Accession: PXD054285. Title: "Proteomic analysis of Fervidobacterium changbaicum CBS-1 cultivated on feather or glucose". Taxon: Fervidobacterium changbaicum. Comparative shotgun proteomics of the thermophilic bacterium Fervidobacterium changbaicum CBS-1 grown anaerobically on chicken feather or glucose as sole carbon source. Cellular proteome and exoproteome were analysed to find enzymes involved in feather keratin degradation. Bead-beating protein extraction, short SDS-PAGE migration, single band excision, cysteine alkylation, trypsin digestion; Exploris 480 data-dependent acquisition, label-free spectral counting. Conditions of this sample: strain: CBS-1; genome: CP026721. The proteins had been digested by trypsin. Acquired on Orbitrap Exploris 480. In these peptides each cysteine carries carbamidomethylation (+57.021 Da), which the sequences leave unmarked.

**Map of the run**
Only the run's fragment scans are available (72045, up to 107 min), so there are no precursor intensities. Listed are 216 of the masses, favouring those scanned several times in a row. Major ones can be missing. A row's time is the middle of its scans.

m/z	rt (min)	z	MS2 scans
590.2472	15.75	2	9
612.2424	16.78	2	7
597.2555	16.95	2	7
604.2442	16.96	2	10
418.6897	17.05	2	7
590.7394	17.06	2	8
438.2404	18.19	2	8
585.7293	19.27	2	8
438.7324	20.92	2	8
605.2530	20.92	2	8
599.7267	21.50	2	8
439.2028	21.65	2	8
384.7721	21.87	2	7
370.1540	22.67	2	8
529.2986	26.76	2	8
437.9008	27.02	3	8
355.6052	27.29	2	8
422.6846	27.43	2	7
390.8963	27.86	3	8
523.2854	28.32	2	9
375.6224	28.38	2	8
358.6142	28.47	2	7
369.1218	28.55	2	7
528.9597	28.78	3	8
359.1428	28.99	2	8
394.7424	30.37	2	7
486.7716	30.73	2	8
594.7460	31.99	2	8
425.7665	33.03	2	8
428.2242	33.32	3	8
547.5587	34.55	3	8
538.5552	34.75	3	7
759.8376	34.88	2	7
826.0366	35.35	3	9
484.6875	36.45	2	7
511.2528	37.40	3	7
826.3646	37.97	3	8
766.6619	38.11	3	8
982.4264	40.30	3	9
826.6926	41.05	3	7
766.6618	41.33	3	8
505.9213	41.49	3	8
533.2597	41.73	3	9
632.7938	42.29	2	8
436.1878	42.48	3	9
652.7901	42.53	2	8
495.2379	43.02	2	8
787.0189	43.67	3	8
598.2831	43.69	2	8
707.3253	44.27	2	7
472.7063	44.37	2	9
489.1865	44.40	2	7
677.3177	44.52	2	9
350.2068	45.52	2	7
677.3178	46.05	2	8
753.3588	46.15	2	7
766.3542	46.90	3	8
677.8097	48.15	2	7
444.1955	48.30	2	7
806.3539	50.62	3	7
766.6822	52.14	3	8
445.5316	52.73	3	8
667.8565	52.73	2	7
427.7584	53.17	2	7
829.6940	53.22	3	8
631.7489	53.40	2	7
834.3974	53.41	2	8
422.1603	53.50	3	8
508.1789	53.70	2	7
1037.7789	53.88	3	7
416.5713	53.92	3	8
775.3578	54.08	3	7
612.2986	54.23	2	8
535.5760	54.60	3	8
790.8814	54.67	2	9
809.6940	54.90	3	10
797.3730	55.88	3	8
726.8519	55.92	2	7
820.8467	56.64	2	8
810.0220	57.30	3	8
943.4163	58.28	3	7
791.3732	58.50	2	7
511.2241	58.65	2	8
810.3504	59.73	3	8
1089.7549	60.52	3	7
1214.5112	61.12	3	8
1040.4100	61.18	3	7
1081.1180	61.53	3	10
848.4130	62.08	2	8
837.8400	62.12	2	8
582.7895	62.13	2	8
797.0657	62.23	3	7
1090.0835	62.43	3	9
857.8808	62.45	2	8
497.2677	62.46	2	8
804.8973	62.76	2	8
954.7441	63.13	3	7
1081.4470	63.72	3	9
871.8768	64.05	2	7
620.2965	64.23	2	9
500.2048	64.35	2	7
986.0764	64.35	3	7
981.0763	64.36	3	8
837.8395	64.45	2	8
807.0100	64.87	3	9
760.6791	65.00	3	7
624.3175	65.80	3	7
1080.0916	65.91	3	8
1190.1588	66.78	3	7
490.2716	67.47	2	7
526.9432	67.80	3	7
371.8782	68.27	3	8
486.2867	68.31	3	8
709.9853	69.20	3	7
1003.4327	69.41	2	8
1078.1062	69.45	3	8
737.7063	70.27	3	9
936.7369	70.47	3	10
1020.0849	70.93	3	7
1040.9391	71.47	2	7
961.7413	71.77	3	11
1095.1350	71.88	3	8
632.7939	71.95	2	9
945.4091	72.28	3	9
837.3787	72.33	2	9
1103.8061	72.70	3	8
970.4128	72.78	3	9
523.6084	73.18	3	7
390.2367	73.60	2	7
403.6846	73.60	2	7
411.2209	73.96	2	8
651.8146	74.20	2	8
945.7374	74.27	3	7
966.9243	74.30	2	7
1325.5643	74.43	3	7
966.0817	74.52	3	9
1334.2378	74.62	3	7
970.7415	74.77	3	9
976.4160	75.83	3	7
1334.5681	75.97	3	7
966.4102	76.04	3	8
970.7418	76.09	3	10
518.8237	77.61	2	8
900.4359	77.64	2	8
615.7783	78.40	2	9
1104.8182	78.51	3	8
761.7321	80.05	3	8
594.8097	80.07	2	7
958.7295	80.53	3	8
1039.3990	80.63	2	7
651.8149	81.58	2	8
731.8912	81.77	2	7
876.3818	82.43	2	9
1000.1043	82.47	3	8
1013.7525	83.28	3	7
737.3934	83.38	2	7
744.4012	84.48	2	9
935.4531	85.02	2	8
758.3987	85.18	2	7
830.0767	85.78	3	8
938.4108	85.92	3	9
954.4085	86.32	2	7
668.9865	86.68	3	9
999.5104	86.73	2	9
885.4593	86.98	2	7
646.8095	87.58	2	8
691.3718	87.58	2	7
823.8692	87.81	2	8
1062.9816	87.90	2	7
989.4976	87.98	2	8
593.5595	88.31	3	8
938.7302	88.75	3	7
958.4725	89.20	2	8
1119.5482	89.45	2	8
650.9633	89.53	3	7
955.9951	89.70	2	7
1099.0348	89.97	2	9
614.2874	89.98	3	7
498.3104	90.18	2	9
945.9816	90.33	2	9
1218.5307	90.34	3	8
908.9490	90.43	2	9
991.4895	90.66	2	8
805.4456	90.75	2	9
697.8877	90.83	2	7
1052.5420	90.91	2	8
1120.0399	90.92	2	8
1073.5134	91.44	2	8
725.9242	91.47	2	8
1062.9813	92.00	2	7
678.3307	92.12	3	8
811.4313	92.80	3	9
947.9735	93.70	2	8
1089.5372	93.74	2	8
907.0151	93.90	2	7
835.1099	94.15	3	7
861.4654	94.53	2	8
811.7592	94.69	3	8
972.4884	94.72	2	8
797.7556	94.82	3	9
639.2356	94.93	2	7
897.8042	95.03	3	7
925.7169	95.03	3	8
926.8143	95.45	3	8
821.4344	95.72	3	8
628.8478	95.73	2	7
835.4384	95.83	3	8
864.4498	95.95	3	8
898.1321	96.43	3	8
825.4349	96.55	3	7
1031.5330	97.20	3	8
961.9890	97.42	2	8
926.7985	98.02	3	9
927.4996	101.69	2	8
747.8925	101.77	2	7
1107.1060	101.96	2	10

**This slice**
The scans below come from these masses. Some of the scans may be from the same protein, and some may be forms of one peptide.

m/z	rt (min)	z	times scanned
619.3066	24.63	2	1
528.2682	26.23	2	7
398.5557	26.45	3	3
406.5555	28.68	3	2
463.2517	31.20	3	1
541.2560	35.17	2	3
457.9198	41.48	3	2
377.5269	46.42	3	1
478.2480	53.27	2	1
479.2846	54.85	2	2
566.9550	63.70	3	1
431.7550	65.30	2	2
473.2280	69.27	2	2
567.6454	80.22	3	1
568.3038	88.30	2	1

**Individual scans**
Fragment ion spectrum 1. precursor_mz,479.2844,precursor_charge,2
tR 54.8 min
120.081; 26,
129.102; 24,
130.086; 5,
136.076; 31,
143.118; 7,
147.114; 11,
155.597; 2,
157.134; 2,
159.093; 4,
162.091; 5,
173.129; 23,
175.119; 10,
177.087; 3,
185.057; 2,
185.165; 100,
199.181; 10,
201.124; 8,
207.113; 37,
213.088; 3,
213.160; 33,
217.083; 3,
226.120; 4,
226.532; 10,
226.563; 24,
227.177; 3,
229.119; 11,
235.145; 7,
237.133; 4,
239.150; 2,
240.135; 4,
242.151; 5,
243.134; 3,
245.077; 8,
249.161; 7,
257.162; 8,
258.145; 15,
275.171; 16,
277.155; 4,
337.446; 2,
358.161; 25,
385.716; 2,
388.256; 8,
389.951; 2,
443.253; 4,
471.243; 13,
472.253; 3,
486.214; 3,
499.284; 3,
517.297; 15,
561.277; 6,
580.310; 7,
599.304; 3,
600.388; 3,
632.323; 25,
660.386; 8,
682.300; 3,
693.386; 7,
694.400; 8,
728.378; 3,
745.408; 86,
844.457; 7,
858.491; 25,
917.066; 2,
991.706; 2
Putative peptide: VLLDELQK [99%]
Ions assigned:
mz,ion
147.114,y1
275.171,y2
388.256,y3
517.297,y4
632.323,y5
745.408,y6
858.491,y7
213.160,b2
129.102,y1-H2O
130.086,y1-NH3
257.162,y2-H2O
258.145,y2-NH3
499.284,y4-H2O
728.378,y6-NH3
185.165,a2
199.181,internal LL-CO
201.124,internal LD-CO
217.083,internal DE-CO
227.177,internal LL
229.119,internal LD
242.151,internal LQ
243.134,internal EL
245.077,internal DE
358.161,internal LDE
471.243,internal LLDE

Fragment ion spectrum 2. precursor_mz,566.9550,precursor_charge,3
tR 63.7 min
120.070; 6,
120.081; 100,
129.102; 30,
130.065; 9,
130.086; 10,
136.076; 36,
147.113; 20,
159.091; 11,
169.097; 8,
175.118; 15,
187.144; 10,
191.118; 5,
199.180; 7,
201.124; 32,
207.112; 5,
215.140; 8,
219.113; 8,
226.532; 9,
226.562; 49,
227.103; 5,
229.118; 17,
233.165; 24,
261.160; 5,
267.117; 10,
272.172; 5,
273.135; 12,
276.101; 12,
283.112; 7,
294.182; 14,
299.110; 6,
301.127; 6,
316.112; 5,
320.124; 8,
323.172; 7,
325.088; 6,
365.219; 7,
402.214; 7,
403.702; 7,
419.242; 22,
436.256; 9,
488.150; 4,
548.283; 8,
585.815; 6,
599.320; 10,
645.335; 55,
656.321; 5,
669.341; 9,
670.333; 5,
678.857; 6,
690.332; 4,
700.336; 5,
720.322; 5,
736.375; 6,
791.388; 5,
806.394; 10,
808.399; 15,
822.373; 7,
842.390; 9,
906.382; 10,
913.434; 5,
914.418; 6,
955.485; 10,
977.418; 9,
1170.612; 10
Putative peptide: VENWSKENIYAAFK [99%]
Ions assigned:
mz,ion
147.113,y1
294.182,y2
365.219,y3
436.256,y4
599.320,y5
955.485,y8
1170.612,y10
585.815,y10++
678.857,y11++
229.118,b2
129.102,y1-H2O
130.086,y1-NH3
670.333,y11-NH3++
791.388,y13-H2O++
201.124,a2
402.214,internal WSK
120.081,Imm-F
136.076,Imm-Y
159.091,Imm-W

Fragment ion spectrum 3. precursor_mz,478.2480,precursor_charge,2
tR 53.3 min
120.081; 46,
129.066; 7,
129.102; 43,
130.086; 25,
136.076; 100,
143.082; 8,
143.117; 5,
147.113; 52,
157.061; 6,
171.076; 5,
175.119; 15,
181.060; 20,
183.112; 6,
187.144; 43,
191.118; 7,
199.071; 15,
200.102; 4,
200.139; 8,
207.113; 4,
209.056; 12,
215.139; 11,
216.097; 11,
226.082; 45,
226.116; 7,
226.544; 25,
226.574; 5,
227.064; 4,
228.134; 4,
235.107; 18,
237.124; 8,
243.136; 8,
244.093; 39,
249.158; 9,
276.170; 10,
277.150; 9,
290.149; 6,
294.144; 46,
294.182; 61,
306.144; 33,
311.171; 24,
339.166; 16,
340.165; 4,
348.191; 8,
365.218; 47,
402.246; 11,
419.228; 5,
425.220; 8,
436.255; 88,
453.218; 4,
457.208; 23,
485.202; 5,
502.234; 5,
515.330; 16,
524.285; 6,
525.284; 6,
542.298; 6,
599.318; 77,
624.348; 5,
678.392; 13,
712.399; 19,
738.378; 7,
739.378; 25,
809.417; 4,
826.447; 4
Against scan 2, this peptide measures about 743.36 Da lighter. Shared peaks include that scan's y1, y2, y3, y4 and y5.
Putative peptide: ENIYAAFK [99%]
Ions assigned:
mz,ion
147.113,y1
294.182,y2
365.218,y3
436.255,y4
599.318,y5
712.399,y6
826.447,y7
244.093,b2
129.102,y1-H2O
130.086,y1-NH3
276.170,y2-H2O
348.191,y3-NH3
419.228,y4-NH3
809.417,y7-NH3
226.082,b2-H2O
227.064,b2-NH3
339.166,b3-H2O
502.234,b4-H2O
216.097,a2
143.082,internal AA
200.139,internal NI-CO
207.113,internal YA-CO
228.134,internal NI
235.107,internal YA
290.149,internal AAF
306.144,internal YAA
120.081,Imm-F
136.076,Imm-Y

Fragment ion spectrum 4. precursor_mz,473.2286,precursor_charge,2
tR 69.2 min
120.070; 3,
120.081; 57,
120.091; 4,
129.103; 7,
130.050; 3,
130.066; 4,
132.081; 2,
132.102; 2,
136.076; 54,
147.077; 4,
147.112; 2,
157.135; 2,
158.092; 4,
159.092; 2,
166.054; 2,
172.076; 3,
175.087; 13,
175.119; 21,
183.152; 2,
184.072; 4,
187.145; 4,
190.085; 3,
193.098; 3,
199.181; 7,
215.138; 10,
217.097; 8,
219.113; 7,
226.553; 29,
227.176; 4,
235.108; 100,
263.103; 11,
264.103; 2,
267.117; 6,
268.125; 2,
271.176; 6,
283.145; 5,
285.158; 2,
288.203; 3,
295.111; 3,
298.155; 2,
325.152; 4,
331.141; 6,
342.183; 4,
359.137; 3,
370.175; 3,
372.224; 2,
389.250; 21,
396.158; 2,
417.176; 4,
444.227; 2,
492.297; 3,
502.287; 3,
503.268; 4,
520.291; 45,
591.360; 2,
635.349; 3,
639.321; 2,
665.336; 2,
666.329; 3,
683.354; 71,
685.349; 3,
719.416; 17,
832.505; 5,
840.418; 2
Putative peptide: DFYMTLR [99%]
Ions assigned:
mz,ion
175.119,y1
288.203,y2
389.250,y3
520.291,y4
683.354,y5
342.183,y5++
263.103,b2
158.092,y1-NH3
271.176,y2-NH3
372.224,y3-NH3
503.268,y4-NH3
666.329,y5-NH3
235.108,a2
187.145,internal TL-CO
215.138,internal TL
267.117,internal YM-CO
295.111,internal YM
396.158,internal YMT
120.081,Imm-F
136.076,Imm-Y

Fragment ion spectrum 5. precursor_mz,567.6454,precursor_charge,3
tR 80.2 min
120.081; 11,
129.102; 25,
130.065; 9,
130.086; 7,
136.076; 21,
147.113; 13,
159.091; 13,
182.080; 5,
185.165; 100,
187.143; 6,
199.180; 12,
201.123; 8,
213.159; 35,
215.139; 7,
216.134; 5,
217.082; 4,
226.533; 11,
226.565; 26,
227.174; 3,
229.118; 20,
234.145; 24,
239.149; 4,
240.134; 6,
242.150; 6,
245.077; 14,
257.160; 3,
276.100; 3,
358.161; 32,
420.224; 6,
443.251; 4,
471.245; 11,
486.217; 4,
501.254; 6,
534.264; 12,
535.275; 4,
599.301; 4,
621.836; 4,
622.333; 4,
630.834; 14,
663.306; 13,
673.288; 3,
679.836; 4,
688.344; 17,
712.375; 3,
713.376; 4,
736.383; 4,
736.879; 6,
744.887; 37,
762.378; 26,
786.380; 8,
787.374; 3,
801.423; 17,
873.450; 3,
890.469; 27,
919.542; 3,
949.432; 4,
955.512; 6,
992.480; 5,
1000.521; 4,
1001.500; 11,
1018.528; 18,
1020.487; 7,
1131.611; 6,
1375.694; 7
Relative to scan 1, this peptide measures about 743.36 Da heavier. The peaks in common include scan 1's b2 and y1. Moved by the same mass: scan 1's y2 to 1018.528 (y8 here), y3 to 1131.611 (y9 here), y5 to 1375.694 (y11 here).
Putative peptide: VLLDELQKVENWSK [99%]
Ions assigned:
mz,ion
147.113,y1
234.145,y2
420.224,y3
534.264,y4
663.306,y5
762.378,y6
890.469,y7
1018.528,y8
1131.611,y9
630.834,y10++
1375.694,y11
688.344,y11++
744.887,y12++
801.423,y13++
213.159,b2
129.102,y1-H2O
130.086,y1-NH3
216.134,y2-H2O
873.450,y7-NH3
1000.521,y8-H2O
1001.500,y8-NH3
501.254,y8-NH3++
679.836,y11-NH3++
185.165,a2
199.180,internal LL-CO
201.123,internal LD-CO
217.082,internal DE-CO
227.174,internal LL
229.118,internal LD
242.150,internal LQ
245.077,internal DE
257.160,internal QK
358.161,internal LDE
471.245,internal LLDE
486.217,internal DELQ
159.091,Imm-W

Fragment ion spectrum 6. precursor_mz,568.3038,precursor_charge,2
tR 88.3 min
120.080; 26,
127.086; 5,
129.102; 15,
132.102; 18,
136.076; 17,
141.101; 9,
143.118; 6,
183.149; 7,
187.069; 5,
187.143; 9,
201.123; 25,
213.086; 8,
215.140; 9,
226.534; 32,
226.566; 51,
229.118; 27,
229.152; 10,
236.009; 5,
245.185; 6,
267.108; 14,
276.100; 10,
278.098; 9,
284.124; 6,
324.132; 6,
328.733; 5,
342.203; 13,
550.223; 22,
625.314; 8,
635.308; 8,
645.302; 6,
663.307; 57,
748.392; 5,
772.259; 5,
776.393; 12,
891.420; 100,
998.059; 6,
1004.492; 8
Putative peptide: HEGPELIDIL [99%]
Ions assigned:
mz,ion
132.102,y1
245.185,y2
267.108,b2
324.132,b3
550.223,b5
663.307,b6
776.393,b7
891.420,b8
342.203,y3-H2O
645.302,b6-H2O
201.123,internal ID-CO
229.118,internal ID
284.124,internal EGP

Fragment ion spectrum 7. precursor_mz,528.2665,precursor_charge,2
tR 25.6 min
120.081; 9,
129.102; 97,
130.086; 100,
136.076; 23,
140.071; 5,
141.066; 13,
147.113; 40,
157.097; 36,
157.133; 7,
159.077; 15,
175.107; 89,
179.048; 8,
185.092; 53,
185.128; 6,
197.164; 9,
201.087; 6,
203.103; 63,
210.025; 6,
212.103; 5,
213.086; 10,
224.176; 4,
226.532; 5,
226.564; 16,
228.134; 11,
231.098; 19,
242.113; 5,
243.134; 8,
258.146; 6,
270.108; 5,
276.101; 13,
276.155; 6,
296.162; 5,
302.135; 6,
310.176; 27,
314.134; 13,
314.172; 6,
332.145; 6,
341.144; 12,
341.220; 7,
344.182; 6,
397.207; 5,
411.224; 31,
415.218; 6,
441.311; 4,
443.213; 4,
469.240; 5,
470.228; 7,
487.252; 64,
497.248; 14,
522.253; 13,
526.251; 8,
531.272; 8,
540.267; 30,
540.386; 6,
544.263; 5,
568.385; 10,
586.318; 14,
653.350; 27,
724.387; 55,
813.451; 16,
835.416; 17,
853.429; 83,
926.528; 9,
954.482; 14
Putative peptide: TTEAIETYK [99%]
Ions assigned:
mz,ion
147.113,y1
310.176,y2
411.224,y3
540.267,y4
653.350,y5
724.387,y6
853.429,y7
954.482,y8
203.103,b2
332.145,b3
129.102,y1-H2O
130.086,y1-NH3
522.253,y4-H2O
835.416,y7-H2O
185.092,b2-H2O
314.134,b3-H2O
175.107,a2
157.133,internal AI-CO
185.128,internal AI
201.087,internal EA
213.086,internal TE-H2O
231.098,internal TE
243.134,internal IE
296.162,internal EAI-H2O
302.135,internal TEA
314.172,internal EAI
344.182,internal IET
415.218,internal TEAI
443.213,internal EAIE
136.076,Imm-Y

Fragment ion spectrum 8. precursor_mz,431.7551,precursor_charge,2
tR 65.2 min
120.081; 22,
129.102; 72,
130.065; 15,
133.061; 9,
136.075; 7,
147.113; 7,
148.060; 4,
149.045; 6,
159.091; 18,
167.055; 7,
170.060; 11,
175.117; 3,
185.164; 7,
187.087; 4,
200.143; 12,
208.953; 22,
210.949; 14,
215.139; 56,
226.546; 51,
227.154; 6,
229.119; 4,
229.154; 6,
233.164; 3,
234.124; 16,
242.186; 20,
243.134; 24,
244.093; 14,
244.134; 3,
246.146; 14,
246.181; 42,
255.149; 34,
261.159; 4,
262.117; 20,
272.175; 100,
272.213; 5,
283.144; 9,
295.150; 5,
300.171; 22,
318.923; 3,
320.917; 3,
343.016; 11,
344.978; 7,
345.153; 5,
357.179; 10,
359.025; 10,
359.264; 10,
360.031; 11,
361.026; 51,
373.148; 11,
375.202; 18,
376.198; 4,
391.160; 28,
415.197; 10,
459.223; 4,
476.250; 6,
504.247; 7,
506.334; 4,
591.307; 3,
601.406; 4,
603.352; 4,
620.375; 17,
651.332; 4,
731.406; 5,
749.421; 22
Putative peptide: IENFLKV [98%]
Ions assigned:
mz,ion
246.181,y2
359.264,y3
506.334,y4
620.375,y5
749.421,y6
243.134,b2
357.179,b3
504.247,b4
229.154,y2-NH3
603.352,y5-NH3
731.406,y6-H2O
215.139,a2
476.250,a4
373.148,internal ENF-H2O
375.202,internal NFL
391.160,internal ENF
120.081,Imm-F

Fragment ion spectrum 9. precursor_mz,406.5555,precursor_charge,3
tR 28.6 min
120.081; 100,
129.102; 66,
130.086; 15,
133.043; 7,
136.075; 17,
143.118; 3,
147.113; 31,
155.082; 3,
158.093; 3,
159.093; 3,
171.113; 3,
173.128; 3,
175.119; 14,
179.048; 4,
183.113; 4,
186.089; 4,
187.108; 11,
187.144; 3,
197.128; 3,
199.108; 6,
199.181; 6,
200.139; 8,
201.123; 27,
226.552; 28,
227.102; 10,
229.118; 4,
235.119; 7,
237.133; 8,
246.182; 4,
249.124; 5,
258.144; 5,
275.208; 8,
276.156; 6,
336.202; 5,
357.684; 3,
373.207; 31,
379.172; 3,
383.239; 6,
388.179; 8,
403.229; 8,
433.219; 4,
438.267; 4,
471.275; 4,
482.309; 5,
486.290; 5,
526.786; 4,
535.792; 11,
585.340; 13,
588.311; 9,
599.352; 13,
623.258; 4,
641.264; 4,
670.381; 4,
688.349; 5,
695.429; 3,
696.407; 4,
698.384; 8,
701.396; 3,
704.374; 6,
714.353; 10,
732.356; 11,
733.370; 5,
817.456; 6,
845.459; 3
Putative peptide: FERPTTLPEK [99%]
Ions assigned:
mz,ion
147.113,y1
276.156,y2
373.207,y3
187.108,y3++
486.290,y4
471.275,y8++
535.792,y9++
433.219,b3
732.356,b6
845.459,b7
129.102,y1-H2O
130.086,y1-NH3
258.144,y2-H2O
670.381,y6-H2O
526.786,y9-H2O++
714.353,b6-H2O
357.684,b6-H2O++
249.124,a2
704.374,a6
817.456,a7
171.113,internal PT-CO
199.108,internal PT
227.102,internal PE
120.081,Imm-F

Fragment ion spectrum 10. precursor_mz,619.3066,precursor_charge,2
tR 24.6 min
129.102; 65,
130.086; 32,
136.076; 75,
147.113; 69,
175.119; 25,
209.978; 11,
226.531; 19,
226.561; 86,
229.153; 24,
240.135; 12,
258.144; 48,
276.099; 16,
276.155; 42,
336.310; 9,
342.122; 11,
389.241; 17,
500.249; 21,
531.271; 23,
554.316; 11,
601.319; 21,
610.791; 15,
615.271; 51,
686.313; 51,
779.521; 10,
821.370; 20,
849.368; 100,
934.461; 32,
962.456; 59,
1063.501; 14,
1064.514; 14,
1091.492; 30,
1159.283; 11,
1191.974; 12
Putative peptide: REVDDAYLEK [99%]
Ions assigned:
mz,ion
147.113,y1
276.155,y2
389.241,y3
500.249,b4
615.271,b5
686.313,b6
849.368,b7
962.456,b8
1091.492,b9
129.102,y1-H2O
130.086,y1-NH3
258.144,y2-H2O
934.461,y8-H2O
1063.501,y9-H2O
610.791,precursor-NH3++
136.076,Imm-Y
1064.514,y9-H2O 13C

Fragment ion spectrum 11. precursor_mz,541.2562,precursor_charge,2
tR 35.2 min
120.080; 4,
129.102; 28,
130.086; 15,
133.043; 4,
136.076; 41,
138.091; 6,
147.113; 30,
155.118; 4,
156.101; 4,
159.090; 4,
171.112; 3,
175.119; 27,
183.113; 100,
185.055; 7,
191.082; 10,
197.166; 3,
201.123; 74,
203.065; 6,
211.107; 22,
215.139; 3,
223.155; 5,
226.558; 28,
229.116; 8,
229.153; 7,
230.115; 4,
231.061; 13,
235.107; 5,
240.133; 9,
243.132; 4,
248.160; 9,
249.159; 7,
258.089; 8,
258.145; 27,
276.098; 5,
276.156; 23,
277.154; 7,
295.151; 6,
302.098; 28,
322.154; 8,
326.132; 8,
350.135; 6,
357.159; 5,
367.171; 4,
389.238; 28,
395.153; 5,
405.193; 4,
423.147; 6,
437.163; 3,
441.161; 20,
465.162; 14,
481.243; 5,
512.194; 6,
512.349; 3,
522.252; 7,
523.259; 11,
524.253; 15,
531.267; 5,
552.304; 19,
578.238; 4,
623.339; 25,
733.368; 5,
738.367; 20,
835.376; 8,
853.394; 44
Compared with scan 10, this peptide measures about 156.10 Da lighter. The peaks in common include scan 10's y1, y2 and y3.
Putative peptide: EVDDAYLEK [99%]
Ions assigned:
mz,ion
147.113,y1
276.156,y2
389.238,y3
552.304,y4
623.339,y5
738.367,y6
853.394,y7
229.116,b2
129.102,y1-H2O
130.086,y1-NH3
258.145,y2-H2O
835.376,y7-H2O
211.107,b2-H2O
326.132,b3-H2O
441.161,b4-H2O
512.194,b5-H2O
201.123,a2
203.065,internal DD-CO
215.139,internal LE-CO
231.061,internal DD
235.107,internal AY
243.132,internal LE
249.159,internal YL-CO
277.154,internal YL
302.098,internal DDA
350.135,internal DAY
465.162,internal DDAY
136.076,Imm-Y

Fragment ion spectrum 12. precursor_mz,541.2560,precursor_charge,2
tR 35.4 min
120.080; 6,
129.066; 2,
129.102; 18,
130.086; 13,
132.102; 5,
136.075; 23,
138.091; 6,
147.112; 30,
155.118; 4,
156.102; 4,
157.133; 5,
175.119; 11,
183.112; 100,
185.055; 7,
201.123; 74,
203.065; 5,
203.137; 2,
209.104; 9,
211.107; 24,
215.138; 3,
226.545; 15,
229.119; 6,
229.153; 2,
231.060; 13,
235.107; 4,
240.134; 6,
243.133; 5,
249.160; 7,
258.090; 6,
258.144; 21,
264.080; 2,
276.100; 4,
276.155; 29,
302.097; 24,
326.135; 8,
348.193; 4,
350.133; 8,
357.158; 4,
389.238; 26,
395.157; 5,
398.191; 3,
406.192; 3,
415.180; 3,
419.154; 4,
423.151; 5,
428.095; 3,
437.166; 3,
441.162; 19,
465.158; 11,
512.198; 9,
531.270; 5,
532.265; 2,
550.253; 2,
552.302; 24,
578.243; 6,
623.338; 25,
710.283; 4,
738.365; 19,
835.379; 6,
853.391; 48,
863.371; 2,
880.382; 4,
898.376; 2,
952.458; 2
The same precursor as scan 11 and at about the same time. Shared peaks include that scan's b2, y1, y2, y3, y4, y5, y6 and y7.
Putative peptide: EVDDAYLEK [99%]
Ions assigned:
mz,ion
147.112,y1
276.155,y2
389.238,y3
552.302,y4
623.338,y5
738.365,y6
853.391,y7
952.458,y8
229.119,b2
129.102,y1-H2O
130.086,y1-NH3
258.144,y2-H2O
835.379,y7-H2O
211.107,b2-H2O
326.135,b3-H2O
441.162,b4-H2O
512.198,b5-H2O
201.123,a2
203.065,internal DD-CO
215.138,internal LE-CO
231.060,internal DD
235.107,internal AY
243.133,internal LE
302.097,internal DDA
348.193,internal AYL
350.133,internal DAY
465.158,internal DDAY
136.075,Imm-Y

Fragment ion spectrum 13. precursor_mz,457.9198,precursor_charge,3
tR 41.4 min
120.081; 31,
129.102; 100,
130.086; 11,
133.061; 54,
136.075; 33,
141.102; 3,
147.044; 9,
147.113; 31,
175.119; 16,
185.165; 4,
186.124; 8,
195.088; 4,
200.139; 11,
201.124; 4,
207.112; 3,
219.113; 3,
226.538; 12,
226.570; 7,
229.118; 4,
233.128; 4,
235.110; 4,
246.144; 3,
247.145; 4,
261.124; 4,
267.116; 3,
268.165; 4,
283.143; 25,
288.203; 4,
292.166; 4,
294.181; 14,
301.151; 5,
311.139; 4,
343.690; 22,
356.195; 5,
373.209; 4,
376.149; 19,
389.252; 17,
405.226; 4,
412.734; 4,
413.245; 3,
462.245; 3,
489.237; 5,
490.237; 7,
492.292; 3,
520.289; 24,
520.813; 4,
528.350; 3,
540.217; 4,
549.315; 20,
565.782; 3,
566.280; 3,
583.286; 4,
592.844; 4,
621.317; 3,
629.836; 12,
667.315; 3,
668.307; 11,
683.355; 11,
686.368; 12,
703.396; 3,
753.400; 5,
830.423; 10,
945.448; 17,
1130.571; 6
Compared with scan 4, the neutral mass is about 426.29 Da heavier. The peaks in common include scan 4's y1, y2, y3, y4 and y5.
Putative peptide: LKGKDFYMTLR [99%]
Ions assigned:
mz,ion
175.119,y1
288.203,y2
389.252,y3
520.289,y4
683.355,y5
830.423,y6
945.448,y7
1130.571,y9
565.782,y9++
629.836,y10++
186.124,y3-H2O++
621.317,y10-NH3++
141.102,b3-H2O++
301.151,internal GKD
120.081,Imm-F
136.075,Imm-Y
566.280,y9++ 13C

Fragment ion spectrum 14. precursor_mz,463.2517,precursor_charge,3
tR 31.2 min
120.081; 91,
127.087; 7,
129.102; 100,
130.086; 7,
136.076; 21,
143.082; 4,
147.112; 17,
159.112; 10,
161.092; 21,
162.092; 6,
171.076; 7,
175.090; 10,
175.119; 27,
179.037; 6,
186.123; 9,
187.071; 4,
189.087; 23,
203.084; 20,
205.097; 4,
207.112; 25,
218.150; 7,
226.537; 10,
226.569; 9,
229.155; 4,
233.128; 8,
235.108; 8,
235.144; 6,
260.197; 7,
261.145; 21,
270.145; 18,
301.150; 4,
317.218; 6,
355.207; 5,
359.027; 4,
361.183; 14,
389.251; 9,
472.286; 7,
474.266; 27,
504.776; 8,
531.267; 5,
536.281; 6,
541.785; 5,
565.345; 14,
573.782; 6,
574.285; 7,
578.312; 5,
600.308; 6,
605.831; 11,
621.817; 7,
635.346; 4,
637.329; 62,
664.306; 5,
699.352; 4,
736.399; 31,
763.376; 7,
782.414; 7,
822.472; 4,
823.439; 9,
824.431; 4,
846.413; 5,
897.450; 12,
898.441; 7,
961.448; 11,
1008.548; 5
Relative to scan 13, the neutral mass is about 16.00 Da heavier. Recurring here: that scan's y1 and y3. Moved by the same mass, divided by the ion's charge: scan 13's y4 to 536.281, y5 to 699.352, y6 to 846.413, y7 to 961.448, y9++ to 573.782.
Putative peptide: LKGKDFYM(ox)TLR [99%]
Ions assigned:
mz,ion
175.119,y1
389.251,y3
536.281,y4
699.352,y5
846.413,y6
961.448,y7
573.782,y9++
186.123,y3-H2O++
472.286,y4-CH4SO
635.346,y5-CH4SO
782.414,y6-CH4SO
897.450,y7-CH4SO
541.785,y9-CH4SO++
301.150,internal GKD
120.081,Imm-F
136.076,Imm-Y
574.285,y9++ 13C

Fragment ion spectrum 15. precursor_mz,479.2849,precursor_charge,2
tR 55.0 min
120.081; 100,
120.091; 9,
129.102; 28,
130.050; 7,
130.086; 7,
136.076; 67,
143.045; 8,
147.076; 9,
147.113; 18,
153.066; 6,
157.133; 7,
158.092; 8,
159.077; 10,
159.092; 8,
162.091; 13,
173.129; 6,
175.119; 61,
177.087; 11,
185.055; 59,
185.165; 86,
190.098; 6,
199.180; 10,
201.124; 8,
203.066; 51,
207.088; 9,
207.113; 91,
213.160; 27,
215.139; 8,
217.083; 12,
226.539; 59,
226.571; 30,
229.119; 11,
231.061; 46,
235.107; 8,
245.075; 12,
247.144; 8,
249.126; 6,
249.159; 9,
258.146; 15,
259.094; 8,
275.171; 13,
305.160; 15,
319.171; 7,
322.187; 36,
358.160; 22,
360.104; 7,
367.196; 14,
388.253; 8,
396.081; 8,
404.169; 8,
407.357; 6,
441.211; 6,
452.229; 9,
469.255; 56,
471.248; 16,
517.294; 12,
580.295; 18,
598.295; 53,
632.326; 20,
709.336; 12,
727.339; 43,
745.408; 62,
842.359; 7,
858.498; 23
Same precursor as scan 1 and at about the same time. Recurring here: that scan's b2, y1, y2, y3, y4, y5, y6 and y7.
Putative peptide: VLLDELQK [99%]
Ions assigned:
mz,ion
147.113,y1
275.171,y2
388.253,y3
517.294,y4
632.326,y5
745.408,y6
858.498,y7
213.160,b2
129.102,y1-H2O
130.086,y1-NH3
258.146,y2-NH3
185.165,a2
358.160,internal LDE
471.248,internal LLDE

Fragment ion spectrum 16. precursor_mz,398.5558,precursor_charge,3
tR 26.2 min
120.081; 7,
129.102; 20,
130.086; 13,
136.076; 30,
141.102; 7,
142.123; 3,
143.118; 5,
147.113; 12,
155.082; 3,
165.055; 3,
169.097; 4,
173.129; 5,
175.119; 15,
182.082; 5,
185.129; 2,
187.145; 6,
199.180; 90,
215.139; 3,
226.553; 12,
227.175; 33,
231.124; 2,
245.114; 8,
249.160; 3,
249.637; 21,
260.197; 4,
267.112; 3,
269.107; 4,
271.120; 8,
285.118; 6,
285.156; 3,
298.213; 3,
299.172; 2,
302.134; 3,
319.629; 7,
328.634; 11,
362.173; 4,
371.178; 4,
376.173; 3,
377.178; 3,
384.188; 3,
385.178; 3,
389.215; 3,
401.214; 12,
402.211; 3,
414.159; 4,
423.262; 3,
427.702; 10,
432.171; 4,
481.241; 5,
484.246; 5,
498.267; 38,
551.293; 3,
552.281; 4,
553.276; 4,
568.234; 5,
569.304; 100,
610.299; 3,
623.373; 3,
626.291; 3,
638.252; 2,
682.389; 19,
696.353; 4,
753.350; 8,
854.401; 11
Putative peptide: LILTGKHEGPE [99%]
Ions assigned:
mz,ion
245.114,y2
302.134,y3
568.234,y5
753.350,y7
377.178,y7++
854.401,y8
427.702,y8++
484.246,y9++
227.175,b2
199.180,a2

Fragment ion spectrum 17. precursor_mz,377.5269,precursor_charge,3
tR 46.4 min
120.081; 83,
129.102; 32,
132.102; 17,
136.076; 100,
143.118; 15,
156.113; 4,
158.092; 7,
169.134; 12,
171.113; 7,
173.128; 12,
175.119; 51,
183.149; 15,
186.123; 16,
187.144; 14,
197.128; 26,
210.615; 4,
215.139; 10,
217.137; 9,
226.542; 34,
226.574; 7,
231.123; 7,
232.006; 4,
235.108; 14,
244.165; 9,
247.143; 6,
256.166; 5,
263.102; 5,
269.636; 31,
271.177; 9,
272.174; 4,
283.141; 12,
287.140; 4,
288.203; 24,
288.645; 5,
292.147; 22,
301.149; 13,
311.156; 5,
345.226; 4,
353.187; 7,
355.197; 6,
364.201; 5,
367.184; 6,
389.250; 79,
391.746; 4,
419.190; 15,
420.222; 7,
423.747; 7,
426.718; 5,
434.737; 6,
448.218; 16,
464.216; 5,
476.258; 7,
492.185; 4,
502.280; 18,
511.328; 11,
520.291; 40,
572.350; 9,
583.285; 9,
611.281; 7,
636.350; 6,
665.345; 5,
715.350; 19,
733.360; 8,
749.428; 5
Relative to scan 4, the neutral mass is about 185.12 Da heavier. Shared peaks include scan 4's y1, y2, y3 and y4. Moved by the same mass: scan 4's b2 to 448.218 (b4 here).
Putative peptide: GKDFYMTLR [99%]
Ions assigned:
mz,ion
175.119,y1
288.203,y2
389.250,y3
520.291,y4
186.123,b2
301.149,b3
448.218,b4
611.281,b5
158.092,y1-NH3
271.177,y2-NH3
502.280,y4-H2O
665.345,y5-H2O
283.141,b3-H2O
420.222,a4
583.285,a5
187.144,internal TL-CO
197.128,internal TL-H2O
215.139,internal TL
235.108,internal DF-CO
263.102,internal DF
120.081,Imm-F
136.076,Imm-Y

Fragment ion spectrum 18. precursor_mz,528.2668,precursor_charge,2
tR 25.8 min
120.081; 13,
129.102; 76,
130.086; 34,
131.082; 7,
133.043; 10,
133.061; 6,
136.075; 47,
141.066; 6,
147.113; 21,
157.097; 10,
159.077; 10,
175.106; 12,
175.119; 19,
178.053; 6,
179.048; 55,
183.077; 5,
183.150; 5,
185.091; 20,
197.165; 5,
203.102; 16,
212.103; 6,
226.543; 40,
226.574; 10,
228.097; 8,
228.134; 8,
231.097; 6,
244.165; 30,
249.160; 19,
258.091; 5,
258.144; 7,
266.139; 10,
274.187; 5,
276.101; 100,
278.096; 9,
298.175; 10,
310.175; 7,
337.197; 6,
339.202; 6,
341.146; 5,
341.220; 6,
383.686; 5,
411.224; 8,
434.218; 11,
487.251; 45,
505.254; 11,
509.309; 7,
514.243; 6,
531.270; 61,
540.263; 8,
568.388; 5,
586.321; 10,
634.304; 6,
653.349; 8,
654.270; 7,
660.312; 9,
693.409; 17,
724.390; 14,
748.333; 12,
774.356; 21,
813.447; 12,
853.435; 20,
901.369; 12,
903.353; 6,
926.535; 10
Same precursor as scan 7 and at about the same time. The peaks in common include that scan's b2, y1, y2, y3, y4, y5, y6 and y7.
Putative peptide: TTEAIETYK [99%]
Ions assigned:
mz,ion
147.113,y1
310.175,y2
411.224,y3
540.263,y4
653.349,y5
724.390,y6
853.435,y7
203.102,b2
129.102,y1-H2O
130.086,y1-NH3
185.091,b2-H2O
175.106,a2
136.075,Imm-Y

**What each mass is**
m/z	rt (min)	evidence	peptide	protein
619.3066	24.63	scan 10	REVDDAYLEK	gltX
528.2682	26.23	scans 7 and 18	TTEAIETYK	gltX
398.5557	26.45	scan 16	LILTGKHEGPE	gltX
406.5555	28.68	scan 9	FERPTTLPEK	gltX
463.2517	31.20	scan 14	LKGKDFYM(ox)TLR	gltX
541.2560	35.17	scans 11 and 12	EVDDAYLEK	gltX
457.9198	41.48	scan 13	LKGKDFYMTLR	gltX
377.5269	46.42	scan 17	GKDFYMTLR	gltX
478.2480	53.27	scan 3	ENIYAAFK	gltX
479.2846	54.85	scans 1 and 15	VLLDELQK	gltX
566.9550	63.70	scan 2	VENWSKENIYAAFK	gltX
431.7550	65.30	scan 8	IENFLKV	gltX
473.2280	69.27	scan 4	DFYMTLR	gltX
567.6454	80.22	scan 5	VLLDELQKVENWSK	gltX
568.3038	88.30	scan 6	HEGPELIDIL	gltX

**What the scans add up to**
- Scans 1, 2, 3, 4, 5, 6, 7, 8, 9, 10, 11, 12, 13, 14, 15, 16, 17 and 18: 14 peptides of Glutamate--tRNA ligase (gltX, A0ABX5QQB2). These scans cover residues 348-357, 380-420, 428-454 and 466-472 of its 472 residues.